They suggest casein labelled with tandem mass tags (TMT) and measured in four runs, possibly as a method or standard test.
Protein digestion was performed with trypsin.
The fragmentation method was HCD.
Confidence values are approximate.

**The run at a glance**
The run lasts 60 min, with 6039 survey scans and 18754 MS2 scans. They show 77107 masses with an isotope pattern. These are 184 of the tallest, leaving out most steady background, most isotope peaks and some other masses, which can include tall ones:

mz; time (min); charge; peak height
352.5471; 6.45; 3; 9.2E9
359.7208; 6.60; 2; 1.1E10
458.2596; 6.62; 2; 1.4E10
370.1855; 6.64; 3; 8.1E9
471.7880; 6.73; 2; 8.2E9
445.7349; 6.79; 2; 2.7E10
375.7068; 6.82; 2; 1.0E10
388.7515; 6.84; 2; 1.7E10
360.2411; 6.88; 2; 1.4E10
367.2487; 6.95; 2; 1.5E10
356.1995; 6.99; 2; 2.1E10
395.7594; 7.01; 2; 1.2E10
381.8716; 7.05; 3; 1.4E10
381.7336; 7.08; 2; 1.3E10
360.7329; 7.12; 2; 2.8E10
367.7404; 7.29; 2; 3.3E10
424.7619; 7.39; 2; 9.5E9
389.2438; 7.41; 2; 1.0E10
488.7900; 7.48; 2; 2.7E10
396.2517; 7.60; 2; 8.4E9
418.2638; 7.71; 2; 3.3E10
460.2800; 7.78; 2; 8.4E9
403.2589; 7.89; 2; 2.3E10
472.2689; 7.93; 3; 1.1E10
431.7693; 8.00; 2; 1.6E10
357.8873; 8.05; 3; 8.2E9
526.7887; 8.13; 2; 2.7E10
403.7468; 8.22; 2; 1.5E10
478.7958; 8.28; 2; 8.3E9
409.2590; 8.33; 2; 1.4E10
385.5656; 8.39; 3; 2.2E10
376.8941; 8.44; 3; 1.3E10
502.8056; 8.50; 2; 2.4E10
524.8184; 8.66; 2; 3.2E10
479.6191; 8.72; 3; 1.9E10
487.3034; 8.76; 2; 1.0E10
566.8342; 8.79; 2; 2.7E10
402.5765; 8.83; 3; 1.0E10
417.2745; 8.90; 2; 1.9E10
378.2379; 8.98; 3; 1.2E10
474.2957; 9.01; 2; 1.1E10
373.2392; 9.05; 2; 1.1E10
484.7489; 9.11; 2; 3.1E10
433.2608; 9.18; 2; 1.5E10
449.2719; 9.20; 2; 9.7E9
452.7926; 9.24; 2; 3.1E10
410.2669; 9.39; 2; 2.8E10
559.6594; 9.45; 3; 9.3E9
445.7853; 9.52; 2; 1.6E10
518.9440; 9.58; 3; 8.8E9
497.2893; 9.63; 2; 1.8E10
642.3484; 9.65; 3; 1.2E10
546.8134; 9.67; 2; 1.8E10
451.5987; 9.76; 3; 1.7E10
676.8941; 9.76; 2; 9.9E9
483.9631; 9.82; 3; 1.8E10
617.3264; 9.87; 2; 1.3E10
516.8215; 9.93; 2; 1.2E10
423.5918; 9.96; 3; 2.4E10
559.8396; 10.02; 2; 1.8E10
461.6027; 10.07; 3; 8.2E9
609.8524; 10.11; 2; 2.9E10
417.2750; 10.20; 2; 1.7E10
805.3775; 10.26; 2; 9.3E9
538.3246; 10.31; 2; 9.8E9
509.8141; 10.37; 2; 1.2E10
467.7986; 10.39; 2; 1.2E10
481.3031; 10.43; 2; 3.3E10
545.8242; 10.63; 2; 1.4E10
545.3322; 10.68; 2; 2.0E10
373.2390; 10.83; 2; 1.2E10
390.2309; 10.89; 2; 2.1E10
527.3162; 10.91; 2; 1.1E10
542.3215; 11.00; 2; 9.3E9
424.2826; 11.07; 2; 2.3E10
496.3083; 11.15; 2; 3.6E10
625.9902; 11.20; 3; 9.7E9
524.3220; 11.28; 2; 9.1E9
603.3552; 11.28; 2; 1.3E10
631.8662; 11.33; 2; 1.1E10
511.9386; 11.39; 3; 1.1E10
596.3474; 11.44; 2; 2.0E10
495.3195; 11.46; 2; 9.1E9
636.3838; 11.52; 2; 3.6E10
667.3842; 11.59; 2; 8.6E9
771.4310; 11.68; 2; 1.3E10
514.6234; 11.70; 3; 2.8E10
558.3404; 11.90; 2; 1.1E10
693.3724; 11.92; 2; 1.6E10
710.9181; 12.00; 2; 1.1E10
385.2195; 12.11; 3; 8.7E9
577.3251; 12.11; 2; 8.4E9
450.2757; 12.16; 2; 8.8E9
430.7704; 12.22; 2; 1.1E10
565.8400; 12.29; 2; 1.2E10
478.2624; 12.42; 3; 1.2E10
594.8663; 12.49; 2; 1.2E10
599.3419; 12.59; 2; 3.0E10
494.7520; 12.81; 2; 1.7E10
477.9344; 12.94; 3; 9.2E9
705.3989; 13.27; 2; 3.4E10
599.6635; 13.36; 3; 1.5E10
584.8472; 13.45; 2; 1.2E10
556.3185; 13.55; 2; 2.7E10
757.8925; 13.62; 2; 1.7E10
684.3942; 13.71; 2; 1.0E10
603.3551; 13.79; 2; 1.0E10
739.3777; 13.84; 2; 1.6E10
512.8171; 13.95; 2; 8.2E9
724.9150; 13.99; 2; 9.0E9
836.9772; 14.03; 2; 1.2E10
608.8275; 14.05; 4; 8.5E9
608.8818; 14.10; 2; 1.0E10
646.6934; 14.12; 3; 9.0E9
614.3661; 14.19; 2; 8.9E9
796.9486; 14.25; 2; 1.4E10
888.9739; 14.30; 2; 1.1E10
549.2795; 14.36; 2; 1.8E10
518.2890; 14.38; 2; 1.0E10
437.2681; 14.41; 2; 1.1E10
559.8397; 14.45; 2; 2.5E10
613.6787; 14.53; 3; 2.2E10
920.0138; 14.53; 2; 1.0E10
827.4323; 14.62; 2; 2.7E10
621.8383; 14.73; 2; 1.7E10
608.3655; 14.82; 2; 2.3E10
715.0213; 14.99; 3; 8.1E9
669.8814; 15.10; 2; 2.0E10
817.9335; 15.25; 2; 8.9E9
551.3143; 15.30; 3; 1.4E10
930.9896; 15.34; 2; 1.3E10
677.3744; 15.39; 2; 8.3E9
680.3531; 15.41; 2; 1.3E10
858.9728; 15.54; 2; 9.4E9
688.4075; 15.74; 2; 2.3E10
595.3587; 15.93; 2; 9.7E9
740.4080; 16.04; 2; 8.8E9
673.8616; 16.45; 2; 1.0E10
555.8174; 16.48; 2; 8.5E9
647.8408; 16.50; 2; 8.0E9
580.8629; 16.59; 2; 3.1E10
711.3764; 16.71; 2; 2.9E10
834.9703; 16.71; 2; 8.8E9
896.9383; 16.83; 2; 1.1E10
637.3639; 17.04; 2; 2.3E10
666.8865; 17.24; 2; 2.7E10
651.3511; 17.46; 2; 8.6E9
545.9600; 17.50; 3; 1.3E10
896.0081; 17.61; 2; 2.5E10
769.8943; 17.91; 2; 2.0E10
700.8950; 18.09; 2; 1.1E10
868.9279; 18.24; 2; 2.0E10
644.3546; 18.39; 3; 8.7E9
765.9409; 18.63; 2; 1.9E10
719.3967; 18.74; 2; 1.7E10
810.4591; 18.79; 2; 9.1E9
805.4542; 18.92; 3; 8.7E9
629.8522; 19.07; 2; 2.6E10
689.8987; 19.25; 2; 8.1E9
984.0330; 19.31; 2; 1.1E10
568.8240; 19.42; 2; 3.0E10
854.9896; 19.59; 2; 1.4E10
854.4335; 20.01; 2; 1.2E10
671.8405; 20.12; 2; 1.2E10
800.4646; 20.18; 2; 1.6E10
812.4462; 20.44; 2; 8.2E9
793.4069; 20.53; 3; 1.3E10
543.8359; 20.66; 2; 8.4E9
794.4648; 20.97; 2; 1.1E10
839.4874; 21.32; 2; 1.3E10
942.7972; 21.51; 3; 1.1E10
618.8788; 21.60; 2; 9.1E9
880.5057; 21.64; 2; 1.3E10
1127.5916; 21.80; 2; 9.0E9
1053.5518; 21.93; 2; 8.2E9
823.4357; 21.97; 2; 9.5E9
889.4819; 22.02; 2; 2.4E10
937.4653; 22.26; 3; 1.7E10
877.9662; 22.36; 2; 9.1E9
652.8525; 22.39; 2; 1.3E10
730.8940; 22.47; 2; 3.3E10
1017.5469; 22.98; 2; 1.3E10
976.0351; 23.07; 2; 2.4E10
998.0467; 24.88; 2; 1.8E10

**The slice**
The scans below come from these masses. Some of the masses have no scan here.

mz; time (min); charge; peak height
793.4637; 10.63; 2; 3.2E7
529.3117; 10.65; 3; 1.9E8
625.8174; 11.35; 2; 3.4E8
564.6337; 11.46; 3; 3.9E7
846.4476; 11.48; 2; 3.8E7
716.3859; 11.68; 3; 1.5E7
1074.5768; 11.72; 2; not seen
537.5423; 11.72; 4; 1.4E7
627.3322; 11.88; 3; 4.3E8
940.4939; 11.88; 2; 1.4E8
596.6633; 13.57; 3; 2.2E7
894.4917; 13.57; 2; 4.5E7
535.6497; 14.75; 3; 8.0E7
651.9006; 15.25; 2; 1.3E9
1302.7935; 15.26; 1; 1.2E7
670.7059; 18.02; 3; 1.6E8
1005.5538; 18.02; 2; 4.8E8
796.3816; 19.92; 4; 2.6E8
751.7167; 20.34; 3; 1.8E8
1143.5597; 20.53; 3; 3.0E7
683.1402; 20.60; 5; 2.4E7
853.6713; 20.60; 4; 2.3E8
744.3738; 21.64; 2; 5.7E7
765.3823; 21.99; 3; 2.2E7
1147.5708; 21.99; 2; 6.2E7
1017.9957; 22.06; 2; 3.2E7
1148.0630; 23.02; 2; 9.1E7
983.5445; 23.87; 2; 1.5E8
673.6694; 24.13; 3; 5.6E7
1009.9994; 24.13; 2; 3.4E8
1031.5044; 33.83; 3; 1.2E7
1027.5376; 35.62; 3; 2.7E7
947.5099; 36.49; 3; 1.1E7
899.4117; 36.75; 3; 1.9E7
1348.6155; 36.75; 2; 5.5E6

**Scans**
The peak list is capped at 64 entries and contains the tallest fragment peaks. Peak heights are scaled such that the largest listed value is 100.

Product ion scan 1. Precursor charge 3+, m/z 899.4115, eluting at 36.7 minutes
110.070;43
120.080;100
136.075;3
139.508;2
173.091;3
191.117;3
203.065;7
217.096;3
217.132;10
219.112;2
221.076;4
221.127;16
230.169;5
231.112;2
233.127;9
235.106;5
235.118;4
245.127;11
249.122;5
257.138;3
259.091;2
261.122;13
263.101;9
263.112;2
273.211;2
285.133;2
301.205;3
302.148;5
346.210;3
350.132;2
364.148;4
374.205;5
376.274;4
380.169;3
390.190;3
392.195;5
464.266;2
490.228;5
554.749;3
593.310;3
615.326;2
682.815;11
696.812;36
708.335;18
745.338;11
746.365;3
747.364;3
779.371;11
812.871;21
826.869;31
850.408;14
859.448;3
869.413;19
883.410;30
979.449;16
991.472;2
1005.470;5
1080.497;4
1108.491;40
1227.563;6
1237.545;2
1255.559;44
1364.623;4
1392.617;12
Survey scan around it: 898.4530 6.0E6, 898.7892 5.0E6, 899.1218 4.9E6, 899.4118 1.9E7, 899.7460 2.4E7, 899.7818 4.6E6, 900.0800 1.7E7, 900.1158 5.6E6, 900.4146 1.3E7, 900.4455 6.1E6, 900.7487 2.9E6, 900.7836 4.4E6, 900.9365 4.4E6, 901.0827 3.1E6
Matched peaks: 110.070 is H immonium, 120.080 is F immonium, 136.075 is Y immonium, 173.091 is internal-AT, 191.117 is internal-FA-CO, 203.065 is y_2-H2O, 217.132 is internal-PF-CO, 219.112 is internal-FA, 221.076 is y_2, 221.127 is internal-TF-CO, 230.169 is intact tag, 231.112 is internal-TF-H2O, 233.127 is internal-PY-CO, 235.106 is internal-FD-CO, 235.118 is internal-HP, 245.127 is internal-PF, 249.122 is internal-TF, 257.138 is internal-FH-CO, 259.091 is internal-EE, 261.122 is internal-PY, 263.101 is internal-FD, 273.211 is a_1, 285.133 is internal-FH, 301.205 is b_1, 350.132 is y_3-H2O, 364.148 is internal-TFD, 374.205 is internal-PYI, 392.195 is internal-PFF, 464.266 is b_2, 593.310 is b_3, 696.812 is b_10^2, 708.335 is b_4, 745.338 is b_11^2, 779.371 is b_5, 826.869 is b_12^2, 850.408 is b_6, 883.410 is b_13^2, 979.449 is b_7, 1005.470 is b_15^2, 1080.497 is a_8, 1108.491 is b_8, 1227.563 is a_9, 1237.545 is b_9-H2O, 1255.559 is b_9, 1364.623 is a_10, 1392.617 is b_10
Peptide call: [TMT6plex]-AYEDAAEEFHPYIPFFATFDS (firm)

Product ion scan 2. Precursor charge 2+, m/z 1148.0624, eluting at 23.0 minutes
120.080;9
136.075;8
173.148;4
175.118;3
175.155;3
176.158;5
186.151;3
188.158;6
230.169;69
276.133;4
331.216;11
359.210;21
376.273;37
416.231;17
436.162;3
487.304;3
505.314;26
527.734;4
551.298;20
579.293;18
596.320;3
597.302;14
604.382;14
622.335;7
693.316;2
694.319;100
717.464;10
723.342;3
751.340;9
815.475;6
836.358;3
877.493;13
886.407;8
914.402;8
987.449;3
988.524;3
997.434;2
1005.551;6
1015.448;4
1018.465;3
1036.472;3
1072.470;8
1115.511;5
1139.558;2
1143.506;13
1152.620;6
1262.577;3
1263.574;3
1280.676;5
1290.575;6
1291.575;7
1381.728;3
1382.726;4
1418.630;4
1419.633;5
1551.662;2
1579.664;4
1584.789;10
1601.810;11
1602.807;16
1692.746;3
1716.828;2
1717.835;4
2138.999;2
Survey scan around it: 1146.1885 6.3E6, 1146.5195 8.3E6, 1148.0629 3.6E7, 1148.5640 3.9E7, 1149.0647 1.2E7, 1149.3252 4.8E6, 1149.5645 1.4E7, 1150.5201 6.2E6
Matched peaks: 120.080 is F immonium, 136.075 is Y immonium, 230.169 is intact tag, 276.133 is internal-FQ, 331.216 is a_1, 359.210 is b_1, 376.273 is y_1, 416.231 is b_2, 436.162 is internal-FQC[Carbamidomethyl], 487.304 is y_2-H2O, 505.314 is y_2, 551.298 is a_3, 579.293 is b_3, 604.382 is y_3, 694.319 is b_4, 717.464 is y_4, 723.342 is a_5, 751.340 is b_5, 877.493 is y_5, 886.407 is a_6, 914.402 is b_6, 987.449 is a_7, 988.524 is y_6-NH3, 997.434 is b_7-H2O, 1005.551 is y_6, 1015.448 is b_7, 1072.470 is b_8, 1115.511 is a_9, 1139.558 is parent-NH3^2, 1143.506 is b_9, 1152.620 is y_7, 1262.577 is a_10, 1263.574 is a_10 iso1, 1280.676 is y_9, 1290.575 is b_10, 1291.575 is b_10 iso1, 1381.728 is y_10, 1382.726 is y_10 iso1, 1418.630 is b_11, 1419.633 is b_11 iso1, 1584.789 is y_12-NH3, 1601.810 is y_12, 1602.807 is y_12 iso1, 1716.828 is y_13, 1717.835 is y_13 iso1
Peptide call: [TMT6plex]-EGYN[Deamidated]GYTGAFQC[Carbamidomethyl]LVEK[TMT6plex] (firm)

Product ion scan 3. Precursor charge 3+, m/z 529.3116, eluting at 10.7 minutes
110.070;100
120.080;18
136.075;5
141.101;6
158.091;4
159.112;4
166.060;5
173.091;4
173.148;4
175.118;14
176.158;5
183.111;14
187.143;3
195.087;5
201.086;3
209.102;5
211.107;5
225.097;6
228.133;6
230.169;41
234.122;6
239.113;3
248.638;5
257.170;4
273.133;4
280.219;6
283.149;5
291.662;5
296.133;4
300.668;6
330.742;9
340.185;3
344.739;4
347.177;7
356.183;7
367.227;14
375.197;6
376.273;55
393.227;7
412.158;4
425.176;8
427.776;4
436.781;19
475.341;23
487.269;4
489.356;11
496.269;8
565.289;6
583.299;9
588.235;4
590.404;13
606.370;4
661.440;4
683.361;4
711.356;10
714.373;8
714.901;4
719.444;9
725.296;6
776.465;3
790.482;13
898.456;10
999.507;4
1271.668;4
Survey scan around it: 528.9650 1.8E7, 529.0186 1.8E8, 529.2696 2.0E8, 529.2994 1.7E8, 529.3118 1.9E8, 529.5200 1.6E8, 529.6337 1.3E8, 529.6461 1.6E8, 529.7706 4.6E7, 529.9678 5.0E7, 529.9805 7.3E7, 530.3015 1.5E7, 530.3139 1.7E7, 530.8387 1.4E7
Matched peaks: 158.091 is y_1-NH3, 175.118 is y_1, 230.169 is intact tag, 344.739 is b_2^2, 375.197 is y_3, 427.776 is b_4-H2O^2, 436.781 is b_4^2, 606.370 is b_7^2, 714.373 is y_6, 898.456 is y_8, 999.507 is y_9
Peptide call: [TMT6plex]-K[TMT6plex]TPSPIEAER (good)

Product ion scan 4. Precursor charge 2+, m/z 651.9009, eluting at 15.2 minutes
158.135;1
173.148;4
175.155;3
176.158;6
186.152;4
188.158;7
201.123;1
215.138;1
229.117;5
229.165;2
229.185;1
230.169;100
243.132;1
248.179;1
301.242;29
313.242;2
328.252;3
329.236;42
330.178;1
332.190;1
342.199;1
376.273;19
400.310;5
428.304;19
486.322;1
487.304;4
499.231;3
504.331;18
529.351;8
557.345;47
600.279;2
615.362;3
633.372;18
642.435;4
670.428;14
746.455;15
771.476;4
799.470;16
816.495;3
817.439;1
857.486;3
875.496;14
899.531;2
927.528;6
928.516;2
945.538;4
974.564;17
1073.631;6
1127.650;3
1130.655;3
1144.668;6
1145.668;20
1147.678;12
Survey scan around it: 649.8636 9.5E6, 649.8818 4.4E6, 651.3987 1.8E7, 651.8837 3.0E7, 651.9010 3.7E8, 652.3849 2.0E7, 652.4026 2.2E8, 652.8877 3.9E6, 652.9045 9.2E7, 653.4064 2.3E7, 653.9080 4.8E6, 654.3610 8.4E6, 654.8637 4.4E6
Matched peaks: 201.123 is internal-VE-CO, 215.138 is internal-EI-CO, 229.117 is internal-VE, 230.169 is intact tag, 243.132 is internal-EI, 301.242 is a_1, 329.236 is b_1, 342.199 is internal-VEI, 376.273 is y_1, 400.310 is a_2, 428.304 is b_2, 486.322 is y_2-H2O, 487.304 is y_2-NH3, 504.331 is y_2, 529.351 is a_3, 557.345 is b_3, 615.362 is y_3-H2O, 633.372 is y_3, 642.435 is a_4, 670.428 is b_4, 746.455 is y_4, 771.476 is a_5, 799.470 is b_5, 857.486 is y_5-H2O, 875.496 is y_5, 899.531 is a_6, 927.528 is b_6, 974.564 is y_6
Peptide call: [TMT6plex]-VVEIEQK[TMT6plex] (good)

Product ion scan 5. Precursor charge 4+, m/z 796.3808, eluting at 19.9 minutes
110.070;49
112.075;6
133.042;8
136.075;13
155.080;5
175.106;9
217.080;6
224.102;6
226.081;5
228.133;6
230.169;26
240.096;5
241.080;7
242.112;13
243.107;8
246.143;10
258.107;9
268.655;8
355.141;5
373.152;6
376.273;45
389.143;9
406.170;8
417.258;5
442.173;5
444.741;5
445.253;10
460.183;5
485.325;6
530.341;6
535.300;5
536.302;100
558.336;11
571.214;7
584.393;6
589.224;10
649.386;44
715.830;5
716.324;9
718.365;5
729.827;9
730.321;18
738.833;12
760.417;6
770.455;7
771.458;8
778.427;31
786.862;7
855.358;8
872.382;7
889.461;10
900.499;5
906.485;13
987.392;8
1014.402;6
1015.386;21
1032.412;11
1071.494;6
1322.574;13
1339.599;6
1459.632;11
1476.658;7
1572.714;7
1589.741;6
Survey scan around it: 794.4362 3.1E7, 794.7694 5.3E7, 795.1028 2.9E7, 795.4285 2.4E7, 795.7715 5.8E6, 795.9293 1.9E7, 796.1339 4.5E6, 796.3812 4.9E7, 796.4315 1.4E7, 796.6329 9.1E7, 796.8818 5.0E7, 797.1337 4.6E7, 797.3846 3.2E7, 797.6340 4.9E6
Matched peaks: 110.070 is H immonium, 133.042 is C(cam) immonium, 136.075 is Y immonium, 155.080 is internal-PG, 217.080 is internal-SE, 224.102 is internal-PGS-H2O, 226.081 is b_2-NH3, 228.133 is internal-VQ, 230.169 is intact tag, 240.096 is internal-QE-H2O, 242.112 is internal-PGS, 243.107 is b_2, 258.107 is internal-QE, 268.655 is y_2^2, 355.141 is internal-C[Carbamidomethyl]PP, 373.152 is internal-PGSM, 376.273 is y_1, 389.143 is b_3-NH3, 406.170 is b_3, 444.741 is y_5-H2O^2, 445.253 is internal-PPLH, 460.183 is internal-PGSMS, 536.302 is y_2, 558.336 is internal-PPLHI, 589.224 is internal-PGSMSE, 649.386 is y_3, 729.827 is b_12-H2O^2, 730.321 is b_12-NH3^2, 738.833 is b_12^2, 760.417 is y_4-H2O, 778.427 is y_4, 786.862 is b_13-NH3^2, 855.358 is b_7-NH3, 872.382 is b_7, 889.461 is y_5-NH3, 906.485 is y_5, 1014.402 is b_8-H2O, 1015.386 is b_8-NH3, 1032.412 is b_8, 1322.574 is b_11-NH3, 1339.599 is b_11, 1459.632 is b_12-NH3, 1476.658 is b_12, 1572.714 is b_13-NH3, 1589.741 is b_13
Peptide call: QNYLSEHC[Carbamidomethyl]PPLHIPGSMSEVQELC[Carbamidomethyl]K[TMT6plex] (firm)

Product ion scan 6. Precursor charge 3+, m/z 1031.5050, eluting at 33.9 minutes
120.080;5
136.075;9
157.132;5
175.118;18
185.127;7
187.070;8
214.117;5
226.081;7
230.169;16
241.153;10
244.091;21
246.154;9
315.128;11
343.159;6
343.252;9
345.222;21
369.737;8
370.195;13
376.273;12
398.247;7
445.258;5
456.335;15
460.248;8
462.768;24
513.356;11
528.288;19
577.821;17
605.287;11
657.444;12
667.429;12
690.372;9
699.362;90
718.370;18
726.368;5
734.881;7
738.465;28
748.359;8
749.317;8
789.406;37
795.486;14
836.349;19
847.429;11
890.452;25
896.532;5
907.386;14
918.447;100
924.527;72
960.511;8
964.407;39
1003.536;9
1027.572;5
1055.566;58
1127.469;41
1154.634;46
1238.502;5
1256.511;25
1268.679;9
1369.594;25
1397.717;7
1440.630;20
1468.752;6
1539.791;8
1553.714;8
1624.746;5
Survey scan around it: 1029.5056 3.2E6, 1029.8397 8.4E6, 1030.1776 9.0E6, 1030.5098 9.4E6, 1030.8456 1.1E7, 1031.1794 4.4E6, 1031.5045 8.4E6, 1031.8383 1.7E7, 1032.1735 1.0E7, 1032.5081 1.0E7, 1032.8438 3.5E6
Matched peaks: 136.075 is Y immonium, 157.132 is internal-AL-CO, 175.118 is y_1, 185.127 is internal-AL, 187.070 is internal-GE, 214.117 is internal-VN, 226.081 is internal-NE-H2O, 230.169 is intact tag, 244.091 is internal-NE, 246.154 is y_2, 315.128 is internal-NEA, 343.159 is internal-VNE, 343.252 is b_1, 345.222 is y_3, 456.335 is b_2, 460.248 is y_4, 513.356 is b_3, 667.429 is b_5, 738.465 is b_6, 749.317 is y_6, 795.486 is b_7, 836.349 is y_7, 896.532 is a_8, 907.386 is y_8, 924.527 is b_8, 964.407 is y_9, 1027.572 is a_9, 1055.566 is b_9, 1127.469 is y_10, 1154.634 is b_10, 1238.502 is y_11-H2O, 1256.511 is y_11, 1268.679 is b_11, 1369.594 is y_12, 1397.717 is b_12, 1440.630 is y_13, 1468.752 is b_13, 1539.791 is b_14, 1553.714 is y_14, 1624.746 is y_15
Peptide call: [TMT6plex]-ILGPGAGEMVNEAALALEYGASC[Carbamidomethyl]EDVAR (firm)

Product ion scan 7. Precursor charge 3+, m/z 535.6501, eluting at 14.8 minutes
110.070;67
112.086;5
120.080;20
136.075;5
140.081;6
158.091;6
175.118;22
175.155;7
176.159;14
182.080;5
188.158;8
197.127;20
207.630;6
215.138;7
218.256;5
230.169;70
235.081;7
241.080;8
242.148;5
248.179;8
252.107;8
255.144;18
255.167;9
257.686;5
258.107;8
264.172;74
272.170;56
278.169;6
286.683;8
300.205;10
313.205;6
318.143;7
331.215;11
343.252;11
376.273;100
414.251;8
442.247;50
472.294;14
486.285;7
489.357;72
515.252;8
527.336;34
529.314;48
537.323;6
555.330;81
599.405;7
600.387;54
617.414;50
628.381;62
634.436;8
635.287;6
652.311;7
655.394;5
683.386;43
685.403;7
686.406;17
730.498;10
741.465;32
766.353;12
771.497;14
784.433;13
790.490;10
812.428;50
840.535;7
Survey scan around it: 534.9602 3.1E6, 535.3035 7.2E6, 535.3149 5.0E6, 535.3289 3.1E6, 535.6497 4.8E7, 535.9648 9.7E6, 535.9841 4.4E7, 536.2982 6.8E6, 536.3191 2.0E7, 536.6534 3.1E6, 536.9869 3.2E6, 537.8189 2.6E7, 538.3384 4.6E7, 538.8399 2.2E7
Matched peaks: no ion series assigned
Peptide call: not identified

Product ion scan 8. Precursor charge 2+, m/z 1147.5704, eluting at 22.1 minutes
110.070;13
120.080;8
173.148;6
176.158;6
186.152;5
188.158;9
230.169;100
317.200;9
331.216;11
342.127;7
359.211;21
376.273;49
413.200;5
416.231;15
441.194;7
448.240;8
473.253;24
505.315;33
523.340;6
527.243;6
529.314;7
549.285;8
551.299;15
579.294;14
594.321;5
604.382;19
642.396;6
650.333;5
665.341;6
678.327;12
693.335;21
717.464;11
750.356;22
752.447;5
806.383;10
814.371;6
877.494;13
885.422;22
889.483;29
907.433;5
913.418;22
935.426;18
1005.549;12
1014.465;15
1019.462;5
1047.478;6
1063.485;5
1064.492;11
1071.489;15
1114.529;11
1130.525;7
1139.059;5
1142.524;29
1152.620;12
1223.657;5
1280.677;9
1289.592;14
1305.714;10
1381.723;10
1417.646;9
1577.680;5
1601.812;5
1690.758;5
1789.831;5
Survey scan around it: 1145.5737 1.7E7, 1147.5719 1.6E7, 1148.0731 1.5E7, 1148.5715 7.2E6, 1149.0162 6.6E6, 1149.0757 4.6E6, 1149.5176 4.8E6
Compared with scan 2, the neutral mass is about 0.98 Da lighter. Shared peaks include scan 2's y_3, y_4, y_5, y_6, y_7, y_9, y_10 and y_12. Shifted by that mass: that scan's b_4 to 693.335, b_5 to 750.356, b_6 to 913.418, b_7 to 1014.465, b_8 to 1071.489.
Matched peaks: 120.080 is F immonium, 230.169 is intact tag, 331.216 is a_1, 359.211 is b_1, 376.273 is y_1, 416.231 is b_2, 505.315 is y_2, 551.299 is a_3, 579.294 is b_3, 604.382 is y_3, 665.341 is a_4, 693.335 is b_4, 717.464 is y_4, 750.356 is b_5, 877.494 is y_5, 885.422 is a_6, 913.418 is b_6, 1005.549 is y_6, 1014.465 is b_7, 1071.489 is b_8, 1114.529 is a_9, 1139.059 is parent-NH3^2, 1142.524 is b_9, 1152.620 is y_7, 1223.657 is y_8, 1280.677 is y_9, 1289.592 is b_10, 1381.723 is y_10, 1417.646 is b_11, 1577.680 is b_12, 1601.812 is y_12, 1690.758 is b_13, 1789.831 is b_14
Peptide call: [TMT6plex]-EGYNGYTGAFQC[Carbamidomethyl]LVEK[TMT6plex] (firm)

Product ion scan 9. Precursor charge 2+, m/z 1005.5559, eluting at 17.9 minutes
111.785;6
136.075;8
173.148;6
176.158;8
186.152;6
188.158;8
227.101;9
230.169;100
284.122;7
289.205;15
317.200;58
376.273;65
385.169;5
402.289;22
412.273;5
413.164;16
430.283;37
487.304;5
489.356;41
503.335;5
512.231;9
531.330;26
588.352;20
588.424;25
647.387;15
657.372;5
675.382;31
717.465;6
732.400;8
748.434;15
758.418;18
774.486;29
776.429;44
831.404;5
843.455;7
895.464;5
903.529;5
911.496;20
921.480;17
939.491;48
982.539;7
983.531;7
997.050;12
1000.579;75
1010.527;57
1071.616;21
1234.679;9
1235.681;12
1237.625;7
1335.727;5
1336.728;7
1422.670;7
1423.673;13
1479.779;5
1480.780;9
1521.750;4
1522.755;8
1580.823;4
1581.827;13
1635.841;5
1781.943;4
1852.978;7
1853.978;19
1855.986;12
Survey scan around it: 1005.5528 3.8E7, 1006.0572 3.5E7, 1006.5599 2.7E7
Matched peaks: 136.075 is Y immonium, 227.101 is internal-PE, 230.169 is intact tag, 284.122 is internal-PEG, 289.205 is a_1, 317.200 is b_1, 376.273 is y_1, 402.289 is a_2, 412.273 is b_2-H2O, 413.164 is internal-PEGE, 430.283 is b_2, 489.356 is y_2, 503.335 is a_3, 512.231 is internal-PEGEV, 531.330 is b_3, 588.352 is b_4, 588.424 is y_3, 647.387 is a_5, 657.372 is b_5-H2O, 675.382 is b_5, 717.465 is y_4, 748.434 is a_6, 758.418 is b_6-H2O, 774.486 is y_5, 776.429 is b_6, 903.529 is y_6, 911.496 is a_7, 921.480 is b_7-H2O, 939.491 is b_7, 982.539 is a_8, 1000.579 is y_7, 1010.527 is b_8, 1071.616 is y_8, 1234.679 is y_9, 1235.681 is y_9 iso1, 1335.727 is y_10, 1336.728 is y_10 iso1, 1479.779 is y_12, 1521.750 is b_13, 1580.823 is y_13
Peptide call: [TMT6plex]-SITGSTYAPEGEVLK[TMT6plex] (firm)

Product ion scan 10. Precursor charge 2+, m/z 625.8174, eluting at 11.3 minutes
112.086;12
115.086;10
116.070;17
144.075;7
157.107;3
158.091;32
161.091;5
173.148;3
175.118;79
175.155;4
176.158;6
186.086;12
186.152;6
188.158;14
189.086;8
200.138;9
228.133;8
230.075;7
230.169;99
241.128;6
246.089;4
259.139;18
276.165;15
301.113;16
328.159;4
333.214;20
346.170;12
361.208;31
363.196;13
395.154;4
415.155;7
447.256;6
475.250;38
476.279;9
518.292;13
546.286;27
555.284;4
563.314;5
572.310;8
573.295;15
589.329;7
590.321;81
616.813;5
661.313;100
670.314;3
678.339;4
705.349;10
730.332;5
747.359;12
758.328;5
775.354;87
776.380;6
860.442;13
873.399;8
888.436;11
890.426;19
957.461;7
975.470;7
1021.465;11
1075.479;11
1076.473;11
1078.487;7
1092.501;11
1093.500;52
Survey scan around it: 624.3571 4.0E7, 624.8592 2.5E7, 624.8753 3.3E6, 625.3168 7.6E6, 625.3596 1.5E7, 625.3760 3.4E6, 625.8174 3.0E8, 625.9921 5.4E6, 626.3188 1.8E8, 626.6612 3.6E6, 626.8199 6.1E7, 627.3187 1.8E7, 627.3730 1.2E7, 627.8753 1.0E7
Matched peaks: 112.086 is R-NH3 immonium, 157.107 is y_1-H2O, 158.091 is y_1-NH3, 161.091 is internal-ST-CO, 175.118 is y_1, 186.086 is internal-NA, 189.086 is internal-ST, 200.138 is internal-NI-CO, 228.133 is internal-NI, 230.075 is internal-DN, 230.169 is intact tag, 259.139 is y_2-NH3, 276.165 is y_2, 301.113 is internal-NAD, 333.214 is a_1, 346.170 is y_3-NH3, 361.208 is b_1, 363.196 is y_3, 415.155 is internal-NADN, 447.256 is a_2, 475.250 is b_2, 476.279 is y_4, 518.292 is a_3, 546.286 is b_3, 572.310 is y_5-H2O, 573.295 is y_5-NH3, 590.321 is y_5, 616.813 is parent-H2O^2, 661.313 is b_4, 705.349 is y_6, 747.359 is a_5, 758.328 is b_5-NH3, 775.354 is b_5, 776.380 is y_7, 860.442 is a_6, 873.399 is y_8-NH3, 888.436 is b_6, 890.426 is y_8, 957.461 is b_7-H2O, 975.470 is b_7
Peptide call: [TMT6plex]-MNADNISTR (tentative) / [TMT6plex]-MNADNLSTR (tentative)
Leucine and isoleucine cannot be told apart here.

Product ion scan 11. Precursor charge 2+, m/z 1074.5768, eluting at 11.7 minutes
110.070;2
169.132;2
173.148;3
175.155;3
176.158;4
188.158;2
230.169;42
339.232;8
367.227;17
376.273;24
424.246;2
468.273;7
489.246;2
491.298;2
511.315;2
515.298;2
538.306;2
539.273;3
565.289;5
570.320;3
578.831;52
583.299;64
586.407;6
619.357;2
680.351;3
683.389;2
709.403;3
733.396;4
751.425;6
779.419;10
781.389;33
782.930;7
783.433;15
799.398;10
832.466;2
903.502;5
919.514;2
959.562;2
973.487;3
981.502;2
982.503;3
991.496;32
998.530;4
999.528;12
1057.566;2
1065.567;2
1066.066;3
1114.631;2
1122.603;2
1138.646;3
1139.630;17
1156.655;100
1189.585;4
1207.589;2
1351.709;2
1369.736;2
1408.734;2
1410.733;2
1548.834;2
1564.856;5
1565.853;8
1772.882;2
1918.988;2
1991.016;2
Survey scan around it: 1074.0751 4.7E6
Matched peaks: 110.070 is H immonium, 230.169 is intact tag, 339.232 is a_1, 367.227 is b_1, 376.273 is y_1, 468.273 is b_2, 491.298 is y_2, 538.306 is internal-PRAVN, 565.289 is b_3-H2O, 570.320 is y_8-NH3^2, 578.831 is y_8^2, 583.299 is b_3, 619.357 is y_3, 680.351 is b_4, 733.396 is y_4, 751.425 is a_5, 779.419 is b_5, 782.930 is y_12^2, 783.433 is y_12^2 iso1, 832.466 is y_5, 903.502 is y_6, 973.487 is b_7-H2O, 991.496 is b_7, 1065.567 is parent-NH3^2, 1066.066 is parent-NH3^2 iso1, 1138.646 is y_8-H2O, 1139.630 is y_8-NH3, 1156.655 is y_8, 1351.709 is y_10-NH3, 1564.856 is y_12, 1565.853 is y_12 iso1
Peptide call: [TMT6plex]-HTDPVPDPRAVNQDK[TMT6plex] via the M+1 peak (firm)

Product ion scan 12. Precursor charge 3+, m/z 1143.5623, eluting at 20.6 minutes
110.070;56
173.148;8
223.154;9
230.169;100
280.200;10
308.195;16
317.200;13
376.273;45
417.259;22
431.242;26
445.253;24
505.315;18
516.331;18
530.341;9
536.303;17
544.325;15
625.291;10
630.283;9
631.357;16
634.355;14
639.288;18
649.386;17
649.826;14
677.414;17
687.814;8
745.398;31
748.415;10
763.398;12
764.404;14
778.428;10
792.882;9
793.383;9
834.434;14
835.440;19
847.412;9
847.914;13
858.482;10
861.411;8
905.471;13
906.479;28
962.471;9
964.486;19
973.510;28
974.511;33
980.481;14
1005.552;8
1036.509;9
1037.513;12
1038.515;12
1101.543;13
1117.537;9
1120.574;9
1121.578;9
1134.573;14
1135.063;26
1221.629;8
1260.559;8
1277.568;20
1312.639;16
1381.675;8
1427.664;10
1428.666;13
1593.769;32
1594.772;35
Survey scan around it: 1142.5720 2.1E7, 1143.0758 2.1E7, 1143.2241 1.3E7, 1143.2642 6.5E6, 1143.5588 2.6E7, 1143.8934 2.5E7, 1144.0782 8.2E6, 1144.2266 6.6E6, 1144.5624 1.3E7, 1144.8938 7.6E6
Matched peaks: 110.070 is H immonium, 230.169 is intact tag, 308.195 is internal-PPL, 376.273 is y_1, 445.253 is internal-PPLH, 536.303 is y_2, 630.283 is b_8-H2O^2, 639.288 is b_8^2, 649.386 is y_3, 687.814 is b_9^2, 748.415 is b_4, 778.428 is y_4, 792.882 is b_11^2, 793.383 is b_11^2 iso1, 835.440 is b_5, 861.411 is b_12^2, 906.479 is y_5, 964.486 is b_6, 1005.552 is y_6, 1117.537 is b_7, 1221.629 is y_8, 1277.568 is b_8, 1593.769 is y_12, 1594.772 is y_12 iso1
Peptide call: [TMT6plex]-QNYLSEH[Oxidation]C[Carbamidomethyl]PPLHIPGSMSEVQELC[Carbamidomethyl]K[TMT6plex] via the M+1 peak (firm)

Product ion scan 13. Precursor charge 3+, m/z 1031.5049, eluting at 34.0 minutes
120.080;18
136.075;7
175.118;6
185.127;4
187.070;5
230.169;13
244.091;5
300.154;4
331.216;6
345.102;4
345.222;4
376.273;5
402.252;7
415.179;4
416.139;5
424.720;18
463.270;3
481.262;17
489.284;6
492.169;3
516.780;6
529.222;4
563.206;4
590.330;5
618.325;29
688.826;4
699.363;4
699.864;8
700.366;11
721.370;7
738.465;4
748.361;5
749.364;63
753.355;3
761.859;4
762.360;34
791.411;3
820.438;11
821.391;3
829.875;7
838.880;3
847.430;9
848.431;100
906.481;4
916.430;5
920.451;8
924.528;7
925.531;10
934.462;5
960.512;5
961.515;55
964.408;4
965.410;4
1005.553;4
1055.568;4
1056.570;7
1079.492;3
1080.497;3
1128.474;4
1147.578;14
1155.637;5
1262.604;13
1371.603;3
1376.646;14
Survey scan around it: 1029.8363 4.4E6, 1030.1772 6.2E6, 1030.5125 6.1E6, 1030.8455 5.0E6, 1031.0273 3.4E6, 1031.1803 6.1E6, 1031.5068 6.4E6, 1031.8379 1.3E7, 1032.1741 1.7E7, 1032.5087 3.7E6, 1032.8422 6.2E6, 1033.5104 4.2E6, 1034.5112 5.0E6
Same precursor as scan 6 and at about the same time. The peaks in common include that scan's b_6, b_8, b_9, y_1, y_3 and y_9.
Matched peaks: 136.075 is Y immonium, 175.118 is y_1, 230.169 is intact tag, 345.222 is y_3, 738.465 is b_6, 924.528 is b_8, 964.408 is y_9, 965.410 is y_9 iso1, 1055.568 is b_9
Peptide call: [TMT6plex]-ILGPGAGEMVNEAALALEYGASC[Carbamidomethyl]EDVAR (tentative)

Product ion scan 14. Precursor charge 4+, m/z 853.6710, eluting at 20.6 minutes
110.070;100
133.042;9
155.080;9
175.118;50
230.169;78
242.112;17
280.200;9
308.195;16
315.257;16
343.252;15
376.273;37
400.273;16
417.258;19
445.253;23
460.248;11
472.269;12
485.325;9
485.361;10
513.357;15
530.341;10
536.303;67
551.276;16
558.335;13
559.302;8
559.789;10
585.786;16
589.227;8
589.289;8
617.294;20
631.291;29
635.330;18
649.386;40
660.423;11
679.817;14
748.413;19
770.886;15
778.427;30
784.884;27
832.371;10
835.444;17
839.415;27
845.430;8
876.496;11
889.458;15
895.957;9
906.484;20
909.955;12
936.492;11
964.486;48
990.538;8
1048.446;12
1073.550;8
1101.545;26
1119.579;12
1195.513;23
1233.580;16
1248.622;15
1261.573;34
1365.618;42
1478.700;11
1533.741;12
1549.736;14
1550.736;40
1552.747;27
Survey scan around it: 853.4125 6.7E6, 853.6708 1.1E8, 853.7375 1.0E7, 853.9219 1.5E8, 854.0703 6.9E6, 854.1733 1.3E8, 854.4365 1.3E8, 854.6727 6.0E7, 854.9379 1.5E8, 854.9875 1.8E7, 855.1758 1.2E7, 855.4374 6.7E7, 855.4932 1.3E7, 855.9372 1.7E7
Relative to scan 5, the neutral mass is about 229.16 Da heavier. The peaks in common include that scan's y_1, y_2, y_3, y_4 and y_5. Moved by the same mass: scan 5's b_2 to 472.269, b_3 to 635.330, b_7 to 1101.545, b_8 to 1261.573.
Matched peaks: 110.070 is H immonium, 133.042 is C(cam) immonium, 155.080 is internal-PG, 230.169 is intact tag, 242.112 is internal-PGS, 308.195 is internal-PPL, 376.273 is y_1, 445.253 is internal-PPLH, 472.269 is b_2, 536.303 is y_2, 551.276 is b_7^2, 558.335 is internal-PPLHI, 589.227 is internal-PGSMSE, 631.291 is b_8^2, 635.330 is b_3, 649.386 is y_3, 679.817 is b_9^2, 748.413 is b_4, 778.427 is y_4, 784.884 is b_11^2, 835.444 is b_5, 889.458 is y_5-NH3, 906.484 is y_5, 909.955 is b_13^2, 936.492 is a_6, 964.486 is b_6, 1073.550 is a_7, 1101.545 is b_7, 1233.580 is a_8, 1261.573 is b_8, 1478.700 is y_11-H2O
Peptide call: [TMT6plex]-QNYLSEHC[Carbamidomethyl]PPLHIPGSMSEVQELC[Carbamidomethyl]K[TMT6plex] (firm)
Likely interfering peptide: [TMT6plex]-IGIFSENEEVADR (2+, m/z 854.43): 175.118 is y_1, 400.273 is b_2, 460.248 is y_4, 513.357 is b_3, 589.289 is y_5, 660.423 is b_4, 832.371 is y_7, 876.496 is b_6, 990.538 is b_7, 1048.446 is y_9, 1119.579 is b_8, 1195.513 is y_10, 1248.622 is b_9, 1365.618 is y_12

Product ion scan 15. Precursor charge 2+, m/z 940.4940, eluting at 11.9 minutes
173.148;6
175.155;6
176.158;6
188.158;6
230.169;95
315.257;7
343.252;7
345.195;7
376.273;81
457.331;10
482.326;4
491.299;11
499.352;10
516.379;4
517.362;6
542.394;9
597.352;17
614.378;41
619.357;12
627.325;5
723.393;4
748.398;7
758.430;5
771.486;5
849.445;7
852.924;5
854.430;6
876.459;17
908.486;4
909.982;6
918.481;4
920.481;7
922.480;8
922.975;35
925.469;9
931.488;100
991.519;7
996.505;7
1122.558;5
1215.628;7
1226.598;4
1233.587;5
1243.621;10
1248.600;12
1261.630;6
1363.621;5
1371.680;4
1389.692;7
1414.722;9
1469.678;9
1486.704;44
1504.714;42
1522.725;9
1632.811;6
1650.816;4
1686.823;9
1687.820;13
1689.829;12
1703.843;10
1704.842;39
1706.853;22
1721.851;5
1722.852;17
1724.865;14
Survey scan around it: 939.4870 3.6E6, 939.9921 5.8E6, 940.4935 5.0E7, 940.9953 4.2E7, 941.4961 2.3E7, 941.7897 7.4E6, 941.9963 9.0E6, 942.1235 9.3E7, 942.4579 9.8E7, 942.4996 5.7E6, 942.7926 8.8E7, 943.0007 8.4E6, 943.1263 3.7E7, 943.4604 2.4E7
Matched peaks: 230.169 is intact tag, 315.257 is a_1, 343.252 is b_1, 376.273 is y_1, 482.326 is b_2-NH3, 491.299 is y_2, 499.352 is b_2, 597.352 is b_3-NH3, 614.378 is b_3, 619.357 is y_3, 748.398 is y_4, 849.445 is y_5, 920.481 is y_6, 931.488 is parent-H2O^2, 991.519 is y_7, 1243.621 is b_9-H2O, 1248.600 is y_9-H2O, 1261.630 is b_9, 1363.621 is y_10-H2O, 1371.680 is b_10-H2O, 1389.692 is b_10, 1486.704 is b_11-H2O, 1504.714 is b_11
Peptide call: [TMT6plex]-IRDQM[Oxidation]AATEQDK[TMT6plex] (firm)

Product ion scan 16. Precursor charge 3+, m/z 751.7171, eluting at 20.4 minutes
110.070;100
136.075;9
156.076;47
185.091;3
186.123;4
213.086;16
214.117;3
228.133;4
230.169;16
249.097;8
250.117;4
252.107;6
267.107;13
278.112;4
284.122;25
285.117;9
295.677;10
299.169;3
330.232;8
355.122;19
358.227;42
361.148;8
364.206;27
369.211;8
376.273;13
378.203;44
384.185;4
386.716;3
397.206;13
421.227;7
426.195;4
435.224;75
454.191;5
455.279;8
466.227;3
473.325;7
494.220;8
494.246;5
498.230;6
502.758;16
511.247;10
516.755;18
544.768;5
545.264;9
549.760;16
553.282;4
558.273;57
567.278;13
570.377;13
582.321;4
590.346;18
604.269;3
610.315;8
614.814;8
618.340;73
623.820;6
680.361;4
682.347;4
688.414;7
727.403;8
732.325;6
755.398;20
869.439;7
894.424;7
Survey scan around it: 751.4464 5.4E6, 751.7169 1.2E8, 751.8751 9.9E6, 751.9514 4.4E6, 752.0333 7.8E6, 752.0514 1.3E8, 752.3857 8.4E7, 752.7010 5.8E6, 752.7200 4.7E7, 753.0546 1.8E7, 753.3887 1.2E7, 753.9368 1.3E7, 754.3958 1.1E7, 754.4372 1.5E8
Matched peaks: 110.070 is H immonium, 136.075 is Y immonium, 156.076 is y_1, 185.091 is internal-PD-CO, 186.123 is internal-NV-CO, 213.086 is internal-PD, 214.117 is internal-NV, 228.133 is internal-LN, 230.169 is intact tag, 250.117 is internal-NY-CO, 252.107 is internal-HN, 267.107 is y_2-H2O, 278.112 is internal-NY, 284.122 is internal-PDA, 285.117 is y_2, 299.169 is internal-ALN, 330.232 is a_1, 358.227 is b_1, 378.203 is b_4^2, 384.185 is y_3, 397.206 is internal-LPDA, 435.224 is b_5^2, 455.279 is b_2, 498.230 is y_4, 511.247 is internal-PDALN, 516.755 is b_6^2, 558.273 is b_7-H2O^2, 567.278 is b_7^2, 590.346 is a_3, 610.315 is internal-PDALNV, 614.814 is b_8-H2O^2, 618.340 is b_3, 623.820 is b_8^2, 680.361 is b_9^2, 682.347 is y_6, 727.403 is a_4, 755.398 is b_4, 869.439 is b_5, 894.424 is y_8
Peptide call: [TMT6plex]-QPYHNYTLLPDALNVEH (firm)

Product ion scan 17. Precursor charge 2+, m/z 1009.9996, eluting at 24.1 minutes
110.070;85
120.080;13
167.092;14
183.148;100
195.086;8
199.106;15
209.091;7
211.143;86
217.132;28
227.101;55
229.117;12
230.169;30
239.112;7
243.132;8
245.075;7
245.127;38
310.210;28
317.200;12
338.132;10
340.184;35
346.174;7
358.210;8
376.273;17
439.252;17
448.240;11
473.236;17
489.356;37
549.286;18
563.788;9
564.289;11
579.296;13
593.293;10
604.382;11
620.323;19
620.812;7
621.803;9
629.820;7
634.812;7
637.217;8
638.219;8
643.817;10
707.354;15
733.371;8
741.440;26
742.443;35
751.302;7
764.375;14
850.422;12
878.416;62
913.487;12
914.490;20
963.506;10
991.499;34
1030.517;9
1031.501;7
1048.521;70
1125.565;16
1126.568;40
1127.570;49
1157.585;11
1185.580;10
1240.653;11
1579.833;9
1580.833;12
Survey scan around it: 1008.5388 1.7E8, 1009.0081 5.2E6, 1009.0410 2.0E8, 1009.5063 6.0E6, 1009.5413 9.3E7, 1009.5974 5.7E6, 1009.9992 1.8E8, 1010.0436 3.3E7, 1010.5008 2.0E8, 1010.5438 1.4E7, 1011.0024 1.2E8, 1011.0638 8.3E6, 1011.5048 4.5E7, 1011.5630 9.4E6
Matched peaks: 110.070 is H immonium, 120.080 is F immonium, 230.169 is intact tag, 243.132 is y_2-H2O, 317.200 is b_1, 346.174 is internal-TPF, 358.210 is internal-PFL, 448.240 is b_2, 473.236 is internal-PFLD, 549.286 is b_3, 593.293 is b_10^2, 620.323 is b_4, 634.812 is b_11-H2O^2, 643.817 is b_11^2, 707.354 is b_5, 733.371 is y_6, 764.375 is b_6, 850.422 is a_7, 878.416 is b_7, 963.506 is a_8, 991.499 is b_8, 1030.517 is b_9-H2O, 1031.501 is b_9-NH3, 1048.521 is b_9, 1157.585 is a_10, 1185.580 is b_10
Peptide call: [TMT6plex]-SMTASGNLGHTPFLDEL (firm)

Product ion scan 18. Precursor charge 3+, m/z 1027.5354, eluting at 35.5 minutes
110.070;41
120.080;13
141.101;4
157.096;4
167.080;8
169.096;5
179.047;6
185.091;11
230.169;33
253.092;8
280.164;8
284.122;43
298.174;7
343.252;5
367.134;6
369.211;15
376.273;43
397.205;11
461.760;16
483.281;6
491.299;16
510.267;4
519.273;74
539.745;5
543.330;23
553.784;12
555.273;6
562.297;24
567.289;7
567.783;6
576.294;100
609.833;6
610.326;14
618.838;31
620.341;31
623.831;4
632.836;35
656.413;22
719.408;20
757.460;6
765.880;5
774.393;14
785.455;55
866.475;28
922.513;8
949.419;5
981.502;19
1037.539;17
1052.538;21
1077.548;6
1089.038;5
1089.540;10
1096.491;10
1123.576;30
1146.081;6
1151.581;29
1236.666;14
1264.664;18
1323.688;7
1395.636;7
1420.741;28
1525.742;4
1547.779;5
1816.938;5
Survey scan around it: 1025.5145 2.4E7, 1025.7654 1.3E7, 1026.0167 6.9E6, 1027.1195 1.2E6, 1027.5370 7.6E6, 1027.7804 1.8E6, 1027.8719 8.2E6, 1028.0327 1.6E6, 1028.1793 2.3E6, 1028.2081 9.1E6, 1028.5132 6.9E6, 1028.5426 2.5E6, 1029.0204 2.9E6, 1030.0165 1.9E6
Matched peaks: 110.070 is H immonium, 120.080 is F immonium, 141.101 is internal-PA-CO, 157.096 is internal-PS-CO, 167.080 is internal-PS-H2O, 169.096 is internal-PA, 185.091 is internal-PS, 230.169 is intact tag, 253.092 is internal-HD, 280.164 is internal-LPS-H2O, 284.122 is internal-PAD, 298.174 is internal-LPS, 343.252 is b_1, 367.134 is internal-HDN, 369.211 is internal-PSIA, 376.273 is y_1, 397.205 is internal-IPAD, 461.760 is b_6^2, 491.299 is y_2, 510.267 is b_7-H2O^2, 519.273 is b_7^2, 543.330 is b_3, 553.784 is y_8-NH3^2, 555.273 is internal-PSIAAD, 562.297 is y_8^2, 567.289 is b_8-H2O^2, 567.783 is b_8-NH3^2, 576.294 is b_8^2, 609.833 is y_9-H2O^2, 618.838 is y_9^2, 620.341 is y_3, 623.831 is b_9-H2O^2, 632.836 is b_9^2, 656.413 is b_4, 719.408 is y_4, 757.460 is a_5, 765.880 is b_12-NH3^2, 774.393 is b_12^2, 785.455 is b_5, 866.475 is y_5, 922.513 is b_6, 981.502 is y_6, 1037.539 is b_7, 1052.538 is y_7, 1123.576 is y_8, 1151.581 is b_8, 1236.666 is y_9, 1264.664 is b_9, 1323.688 is y_10, 1420.741 is y_11, 1547.779 is b_12, 1816.938 is y_15
Peptide call: [TMT6plex]-LAEIEHDNIPADLPSIAADFVEDK[TMT6plex] (firm)

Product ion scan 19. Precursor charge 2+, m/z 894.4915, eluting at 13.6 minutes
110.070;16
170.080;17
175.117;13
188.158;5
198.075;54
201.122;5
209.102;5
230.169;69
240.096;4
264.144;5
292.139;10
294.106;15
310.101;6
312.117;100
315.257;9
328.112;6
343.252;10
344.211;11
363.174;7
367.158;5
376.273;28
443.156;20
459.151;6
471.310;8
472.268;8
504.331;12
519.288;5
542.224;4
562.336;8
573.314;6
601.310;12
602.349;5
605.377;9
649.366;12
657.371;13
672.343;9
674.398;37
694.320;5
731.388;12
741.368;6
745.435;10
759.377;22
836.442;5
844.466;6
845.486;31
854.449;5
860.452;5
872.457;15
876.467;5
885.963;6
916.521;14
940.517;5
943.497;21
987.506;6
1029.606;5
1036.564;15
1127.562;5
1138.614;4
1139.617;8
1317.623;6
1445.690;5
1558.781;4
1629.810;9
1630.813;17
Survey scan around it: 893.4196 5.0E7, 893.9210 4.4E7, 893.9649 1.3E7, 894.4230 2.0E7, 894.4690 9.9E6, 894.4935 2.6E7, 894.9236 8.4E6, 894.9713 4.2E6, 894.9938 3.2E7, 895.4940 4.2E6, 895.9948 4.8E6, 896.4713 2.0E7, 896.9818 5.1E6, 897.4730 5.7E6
Matched peaks: 230.169 is intact tag, 344.211 is b_1, 376.273 is y_1, 472.268 is b_2, 562.336 is y_3, 573.314 is a_3, 601.310 is b_3, 649.366 is y_4, 672.343 is b_4, 731.388 is a_5, 741.368 is b_5-H2O, 759.377 is b_5, 844.466 is a_6, 845.486 is y_6, 854.449 is b_6-H2O, 872.457 is b_6, 916.521 is y_7, 943.497 is b_7, 1029.606 is y_8, 1139.617 is b_9
Peptide call: [TMT6plex]-NQEASIAPVSGEK[TMT6plex] (firm)

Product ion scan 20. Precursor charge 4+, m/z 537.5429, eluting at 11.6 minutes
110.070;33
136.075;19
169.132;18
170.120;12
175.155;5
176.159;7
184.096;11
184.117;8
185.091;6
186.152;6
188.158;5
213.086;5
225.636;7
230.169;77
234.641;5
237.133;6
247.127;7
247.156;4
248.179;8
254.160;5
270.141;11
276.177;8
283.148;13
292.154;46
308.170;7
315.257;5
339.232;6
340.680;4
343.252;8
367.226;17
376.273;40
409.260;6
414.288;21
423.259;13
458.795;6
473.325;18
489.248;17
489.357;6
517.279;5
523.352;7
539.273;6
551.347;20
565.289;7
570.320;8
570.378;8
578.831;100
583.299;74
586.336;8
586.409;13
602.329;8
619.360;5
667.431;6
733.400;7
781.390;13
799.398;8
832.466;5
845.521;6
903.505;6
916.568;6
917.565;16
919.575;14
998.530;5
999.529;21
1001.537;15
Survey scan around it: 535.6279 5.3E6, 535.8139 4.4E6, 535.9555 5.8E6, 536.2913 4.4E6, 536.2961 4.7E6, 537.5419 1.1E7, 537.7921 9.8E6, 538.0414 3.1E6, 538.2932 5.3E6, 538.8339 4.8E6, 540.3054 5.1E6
Matched peaks: 110.070 is H immonium, 184.117 is b_1^2, 185.091 is internal-DP-CO, 213.086 is internal-DP, 225.636 is b_2-H2O^2, 230.169 is intact tag, 234.641 is b_2^2, 254.160 is internal-PR, 283.148 is b_3-H2O^2, 292.154 is b_3^2, 339.232 is a_1, 340.680 is b_4^2, 367.226 is b_1, 376.273 is y_1, 565.289 is b_3-H2O, 570.320 is y_8-NH3^2, 578.831 is y_8^2, 583.299 is b_3, 602.329 is y_3-NH3, 619.360 is y_3, 733.400 is y_4, 832.466 is y_5, 903.505 is y_6
Peptide call: [TMT6plex]-HTDPVPDPRAVNQDK[TMT6plex] (firm)

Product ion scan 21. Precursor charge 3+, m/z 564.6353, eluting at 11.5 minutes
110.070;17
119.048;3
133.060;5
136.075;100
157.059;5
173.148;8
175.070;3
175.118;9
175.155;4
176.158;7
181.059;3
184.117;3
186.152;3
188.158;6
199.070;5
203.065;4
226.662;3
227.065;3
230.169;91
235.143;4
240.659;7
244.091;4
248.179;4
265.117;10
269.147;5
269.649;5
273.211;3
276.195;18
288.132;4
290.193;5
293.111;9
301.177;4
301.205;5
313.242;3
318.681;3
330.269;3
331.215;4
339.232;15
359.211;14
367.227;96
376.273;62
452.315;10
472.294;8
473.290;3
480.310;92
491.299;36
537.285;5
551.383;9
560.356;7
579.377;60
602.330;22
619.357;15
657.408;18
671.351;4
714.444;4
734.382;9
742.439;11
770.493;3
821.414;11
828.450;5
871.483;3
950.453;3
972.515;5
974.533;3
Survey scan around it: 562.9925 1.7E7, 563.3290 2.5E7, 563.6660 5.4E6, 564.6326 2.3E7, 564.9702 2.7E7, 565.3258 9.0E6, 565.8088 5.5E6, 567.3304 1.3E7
Matched peaks: 110.070 is H immonium, 136.075 is Y immonium, 175.070 is internal-SD-CO, 184.117 is b_1^2, 203.065 is internal-SD, 230.169 is intact tag, 240.659 is b_2^2, 244.091 is internal-DQ, 265.117 is internal-YE-CO, 290.193 is b_3^2, 293.111 is internal-YE, 301.177 is y_3-H2O^2, 339.232 is a_1, 367.227 is b_1, 376.273 is y_1, 452.315 is a_2, 473.290 is y_2-H2O, 480.310 is b_2, 491.299 is y_2, 551.383 is a_3, 579.377 is b_3, 602.330 is y_3-NH3, 619.357 is y_3, 714.444 is a_4, 734.382 is y_4, 742.439 is b_4, 821.414 is y_5, 871.483 is b_5, 950.453 is y_6
Peptide call: [TMT6plex]-HLVYESDQDK[TMT6plex] (firm)

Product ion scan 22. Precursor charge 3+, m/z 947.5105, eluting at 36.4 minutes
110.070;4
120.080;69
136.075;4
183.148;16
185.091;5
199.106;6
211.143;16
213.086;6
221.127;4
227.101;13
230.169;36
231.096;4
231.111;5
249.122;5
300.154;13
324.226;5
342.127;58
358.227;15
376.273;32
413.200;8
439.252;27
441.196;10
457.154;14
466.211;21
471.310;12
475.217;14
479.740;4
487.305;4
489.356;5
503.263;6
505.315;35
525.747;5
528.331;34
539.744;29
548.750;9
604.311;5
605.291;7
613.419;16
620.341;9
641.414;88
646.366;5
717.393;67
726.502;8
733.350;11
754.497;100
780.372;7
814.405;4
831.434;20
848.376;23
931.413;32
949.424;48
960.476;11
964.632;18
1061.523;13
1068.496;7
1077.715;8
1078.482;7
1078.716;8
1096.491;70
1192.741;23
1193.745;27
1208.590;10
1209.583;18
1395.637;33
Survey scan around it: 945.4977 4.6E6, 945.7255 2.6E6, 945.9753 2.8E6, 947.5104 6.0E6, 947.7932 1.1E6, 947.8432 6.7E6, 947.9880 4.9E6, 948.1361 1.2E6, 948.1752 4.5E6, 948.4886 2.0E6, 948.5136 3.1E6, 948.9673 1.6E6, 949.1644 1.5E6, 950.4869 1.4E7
Matched peaks: 120.080 is F immonium, 183.148 is internal-IP-CO, 185.091 is internal-DP-CO, 199.106 is internal-PE-CO, 211.143 is internal-IP, 213.086 is internal-DP, 221.127 is internal-FT-CO, 227.101 is internal-PE, 230.169 is intact tag, 231.096 is internal-TE, 231.111 is internal-FT-H2O, 249.122 is internal-FT, 324.226 is internal-IIP, 342.127 is internal-DPE, 358.227 is b_1, 376.273 is y_1, 439.252 is internal-PLLD, 441.196 is internal-PEDV, 457.154 is internal-DPED, 471.310 is b_2, 487.305 is y_2-H2O, 505.315 is y_2, 528.331 is b_3, 613.419 is a_4, 620.341 is y_3, 641.414 is b_4, 717.393 is y_4, 726.502 is a_5, 754.497 is b_5, 814.405 is y_5-NH3, 831.434 is y_5, 960.476 is y_6, 964.632 is b_7, 1061.523 is y_7, 1077.715 is b_8, 1078.716 is b_8 iso1, 1192.741 is b_9, 1193.745 is b_9 iso1, 1208.590 is y_8
Peptide call: [TMT6plex]-QLGIIPLLDPEDVFTENPDEK[TMT6plex] (firm)

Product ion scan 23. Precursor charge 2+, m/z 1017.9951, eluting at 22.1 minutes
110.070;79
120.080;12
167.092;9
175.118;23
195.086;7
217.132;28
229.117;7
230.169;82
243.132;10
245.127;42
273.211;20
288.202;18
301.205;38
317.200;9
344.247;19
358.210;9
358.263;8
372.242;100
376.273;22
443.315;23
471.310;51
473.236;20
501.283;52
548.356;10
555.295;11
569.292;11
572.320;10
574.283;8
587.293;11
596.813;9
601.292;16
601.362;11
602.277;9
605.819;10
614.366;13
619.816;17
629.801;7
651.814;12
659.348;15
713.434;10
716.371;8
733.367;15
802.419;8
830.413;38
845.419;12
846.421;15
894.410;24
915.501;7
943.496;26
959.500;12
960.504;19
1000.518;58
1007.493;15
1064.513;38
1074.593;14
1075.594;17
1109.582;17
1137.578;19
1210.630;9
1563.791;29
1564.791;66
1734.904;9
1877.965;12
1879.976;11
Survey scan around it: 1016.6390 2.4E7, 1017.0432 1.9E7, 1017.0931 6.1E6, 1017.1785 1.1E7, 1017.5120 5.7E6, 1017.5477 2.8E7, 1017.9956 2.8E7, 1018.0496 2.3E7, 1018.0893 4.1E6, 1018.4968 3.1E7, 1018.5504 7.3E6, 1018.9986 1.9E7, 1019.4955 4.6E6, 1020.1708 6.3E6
Against scan 17, this peptide measures about 15.99 Da heavier. Recurring here: that scan's b_1 and y_6. Shifted by that mass, divided by the ion's charge: that scan's b_7 to 894.410, b_8 to 1007.493, b_9 to 1064.513, b_10^2 to 601.292, b_11^2 to 651.814.
Matched peaks: 110.070 is H immonium, 120.080 is F immonium, 230.169 is intact tag, 243.132 is y_2-H2O, 317.200 is b_1, 358.210 is internal-PFL, 473.236 is internal-PFLD, 572.320 is b_4-CH4SO, 601.292 is b_10^2, 602.277 is internal-PFLDE, 651.814 is b_11^2, 659.348 is b_5-CH4SO, 716.371 is b_6-CH4SO, 733.367 is y_6, 830.413 is b_14^2, 894.410 is b_7, 943.496 is b_8-CH4SO, 1000.518 is b_9-CH4SO, 1007.493 is b_8, 1064.513 is b_9, 1137.578 is b_10-CH4SO
Peptide call: [TMT6plex]-SM[Oxidation]TASGNLGHTPFLDEL (good)
Likely interfering peptide: [TMT6plex]-GVDIVMDPLGGSDTAK[TMT6plex] (2+, m/z 1017.05): 376.273 is y_1, 501.283 is b_3, 548.356 is y_3, 614.366 is b_4, 713.434 is b_5, 959.500 is b_7, 1074.593 is y_9

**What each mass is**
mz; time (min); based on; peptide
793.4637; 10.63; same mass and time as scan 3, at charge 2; [TMT6plex]-K[TMT6plex]TPSPIEAER
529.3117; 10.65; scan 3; [TMT6plex]-K[TMT6plex]TPSPIEAER
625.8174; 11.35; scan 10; [TMT6plex]-MNADNISTR (I or L uncertain)
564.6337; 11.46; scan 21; [TMT6plex]-HLVYESDQDK[TMT6plex]
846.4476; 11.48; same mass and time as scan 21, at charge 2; [TMT6plex]-HLVYESDQDK[TMT6plex]
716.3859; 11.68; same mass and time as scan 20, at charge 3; [TMT6plex]-HTDPVPDPRAVNQDK[TMT6plex]
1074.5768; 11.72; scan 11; [TMT6plex]-HTDPVPDPRAVNQDK[TMT6plex] via the M+1 peak
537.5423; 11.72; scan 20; [TMT6plex]-HTDPVPDPRAVNQDK[TMT6plex]
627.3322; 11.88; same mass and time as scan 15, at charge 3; [TMT6plex]-IRDQM[Oxidation]AATEQDK[TMT6plex]
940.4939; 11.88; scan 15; [TMT6plex]-IRDQM[Oxidation]AATEQDK[TMT6plex]
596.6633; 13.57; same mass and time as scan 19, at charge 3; [TMT6plex]-NQEASIAPVSGEK[TMT6plex]
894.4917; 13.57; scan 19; [TMT6plex]-NQEASIAPVSGEK[TMT6plex]
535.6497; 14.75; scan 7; unknown
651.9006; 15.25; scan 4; [TMT6plex]-VVEIEQK[TMT6plex]
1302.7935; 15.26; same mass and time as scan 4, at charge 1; [TMT6plex]-VVEIEQK[TMT6plex]
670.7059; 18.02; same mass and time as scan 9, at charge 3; [TMT6plex]-SITGSTYAPEGEVLK[TMT6plex]
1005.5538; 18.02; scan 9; [TMT6plex]-SITGSTYAPEGEVLK[TMT6plex]
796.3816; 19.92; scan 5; QNYLSEHC[Carbamidomethyl]PPLHIPGSMSEVQELC[Carbamidomethyl]K[TMT6plex]
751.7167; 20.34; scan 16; [TMT6plex]-QPYHNYTLLPDALNVEH
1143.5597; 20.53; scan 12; [TMT6plex]-QNYLSEH[Oxidation]C[Carbamidomethyl]PPLHIPGSMSEVQELC[Carbamidomethyl]K[TMT6plex] via the M+1 peak
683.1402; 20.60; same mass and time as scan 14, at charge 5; [TMT6plex]-QNYLSEHC[Carbamidomethyl]PPLHIPGSMSEVQELC[Carbamidomethyl]K[TMT6plex]
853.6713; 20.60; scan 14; [TMT6plex]-QNYLSEHC[Carbamidomethyl]PPLHIPGSMSEVQELC[Carbamidomethyl]K[TMT6plex]
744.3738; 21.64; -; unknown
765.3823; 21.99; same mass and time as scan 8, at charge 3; [TMT6plex]-EGYNGYTGAFQC[Carbamidomethyl]LVEK[TMT6plex]
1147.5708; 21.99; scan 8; [TMT6plex]-EGYNGYTGAFQC[Carbamidomethyl]LVEK[TMT6plex]
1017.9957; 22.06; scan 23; [TMT6plex]-SM[Oxidation]TASGNLGHTPFLDEL
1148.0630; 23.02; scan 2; [TMT6plex]-EGYN[Deamidated]GYTGAFQC[Carbamidomethyl]LVEK[TMT6plex]
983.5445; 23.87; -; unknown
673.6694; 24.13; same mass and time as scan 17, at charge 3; [TMT6plex]-SMTASGNLGHTPFLDEL
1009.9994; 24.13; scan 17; [TMT6plex]-SMTASGNLGHTPFLDEL
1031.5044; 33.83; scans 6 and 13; [TMT6plex]-ILGPGAGEMVNEAALALEYGASC[Carbamidomethyl]EDVAR
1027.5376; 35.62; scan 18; [TMT6plex]-LAEIEHDNIPADLPSIAADFVEDK[TMT6plex]
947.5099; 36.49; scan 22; [TMT6plex]-QLGIIPLLDPEDVFTENPDEK[TMT6plex]
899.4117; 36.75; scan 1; [TMT6plex]-AYEDAAEEFHPYIPFFATFDS
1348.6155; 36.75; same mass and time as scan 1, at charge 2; [TMT6plex]-AYEDAAEEFHPYIPFFATFDS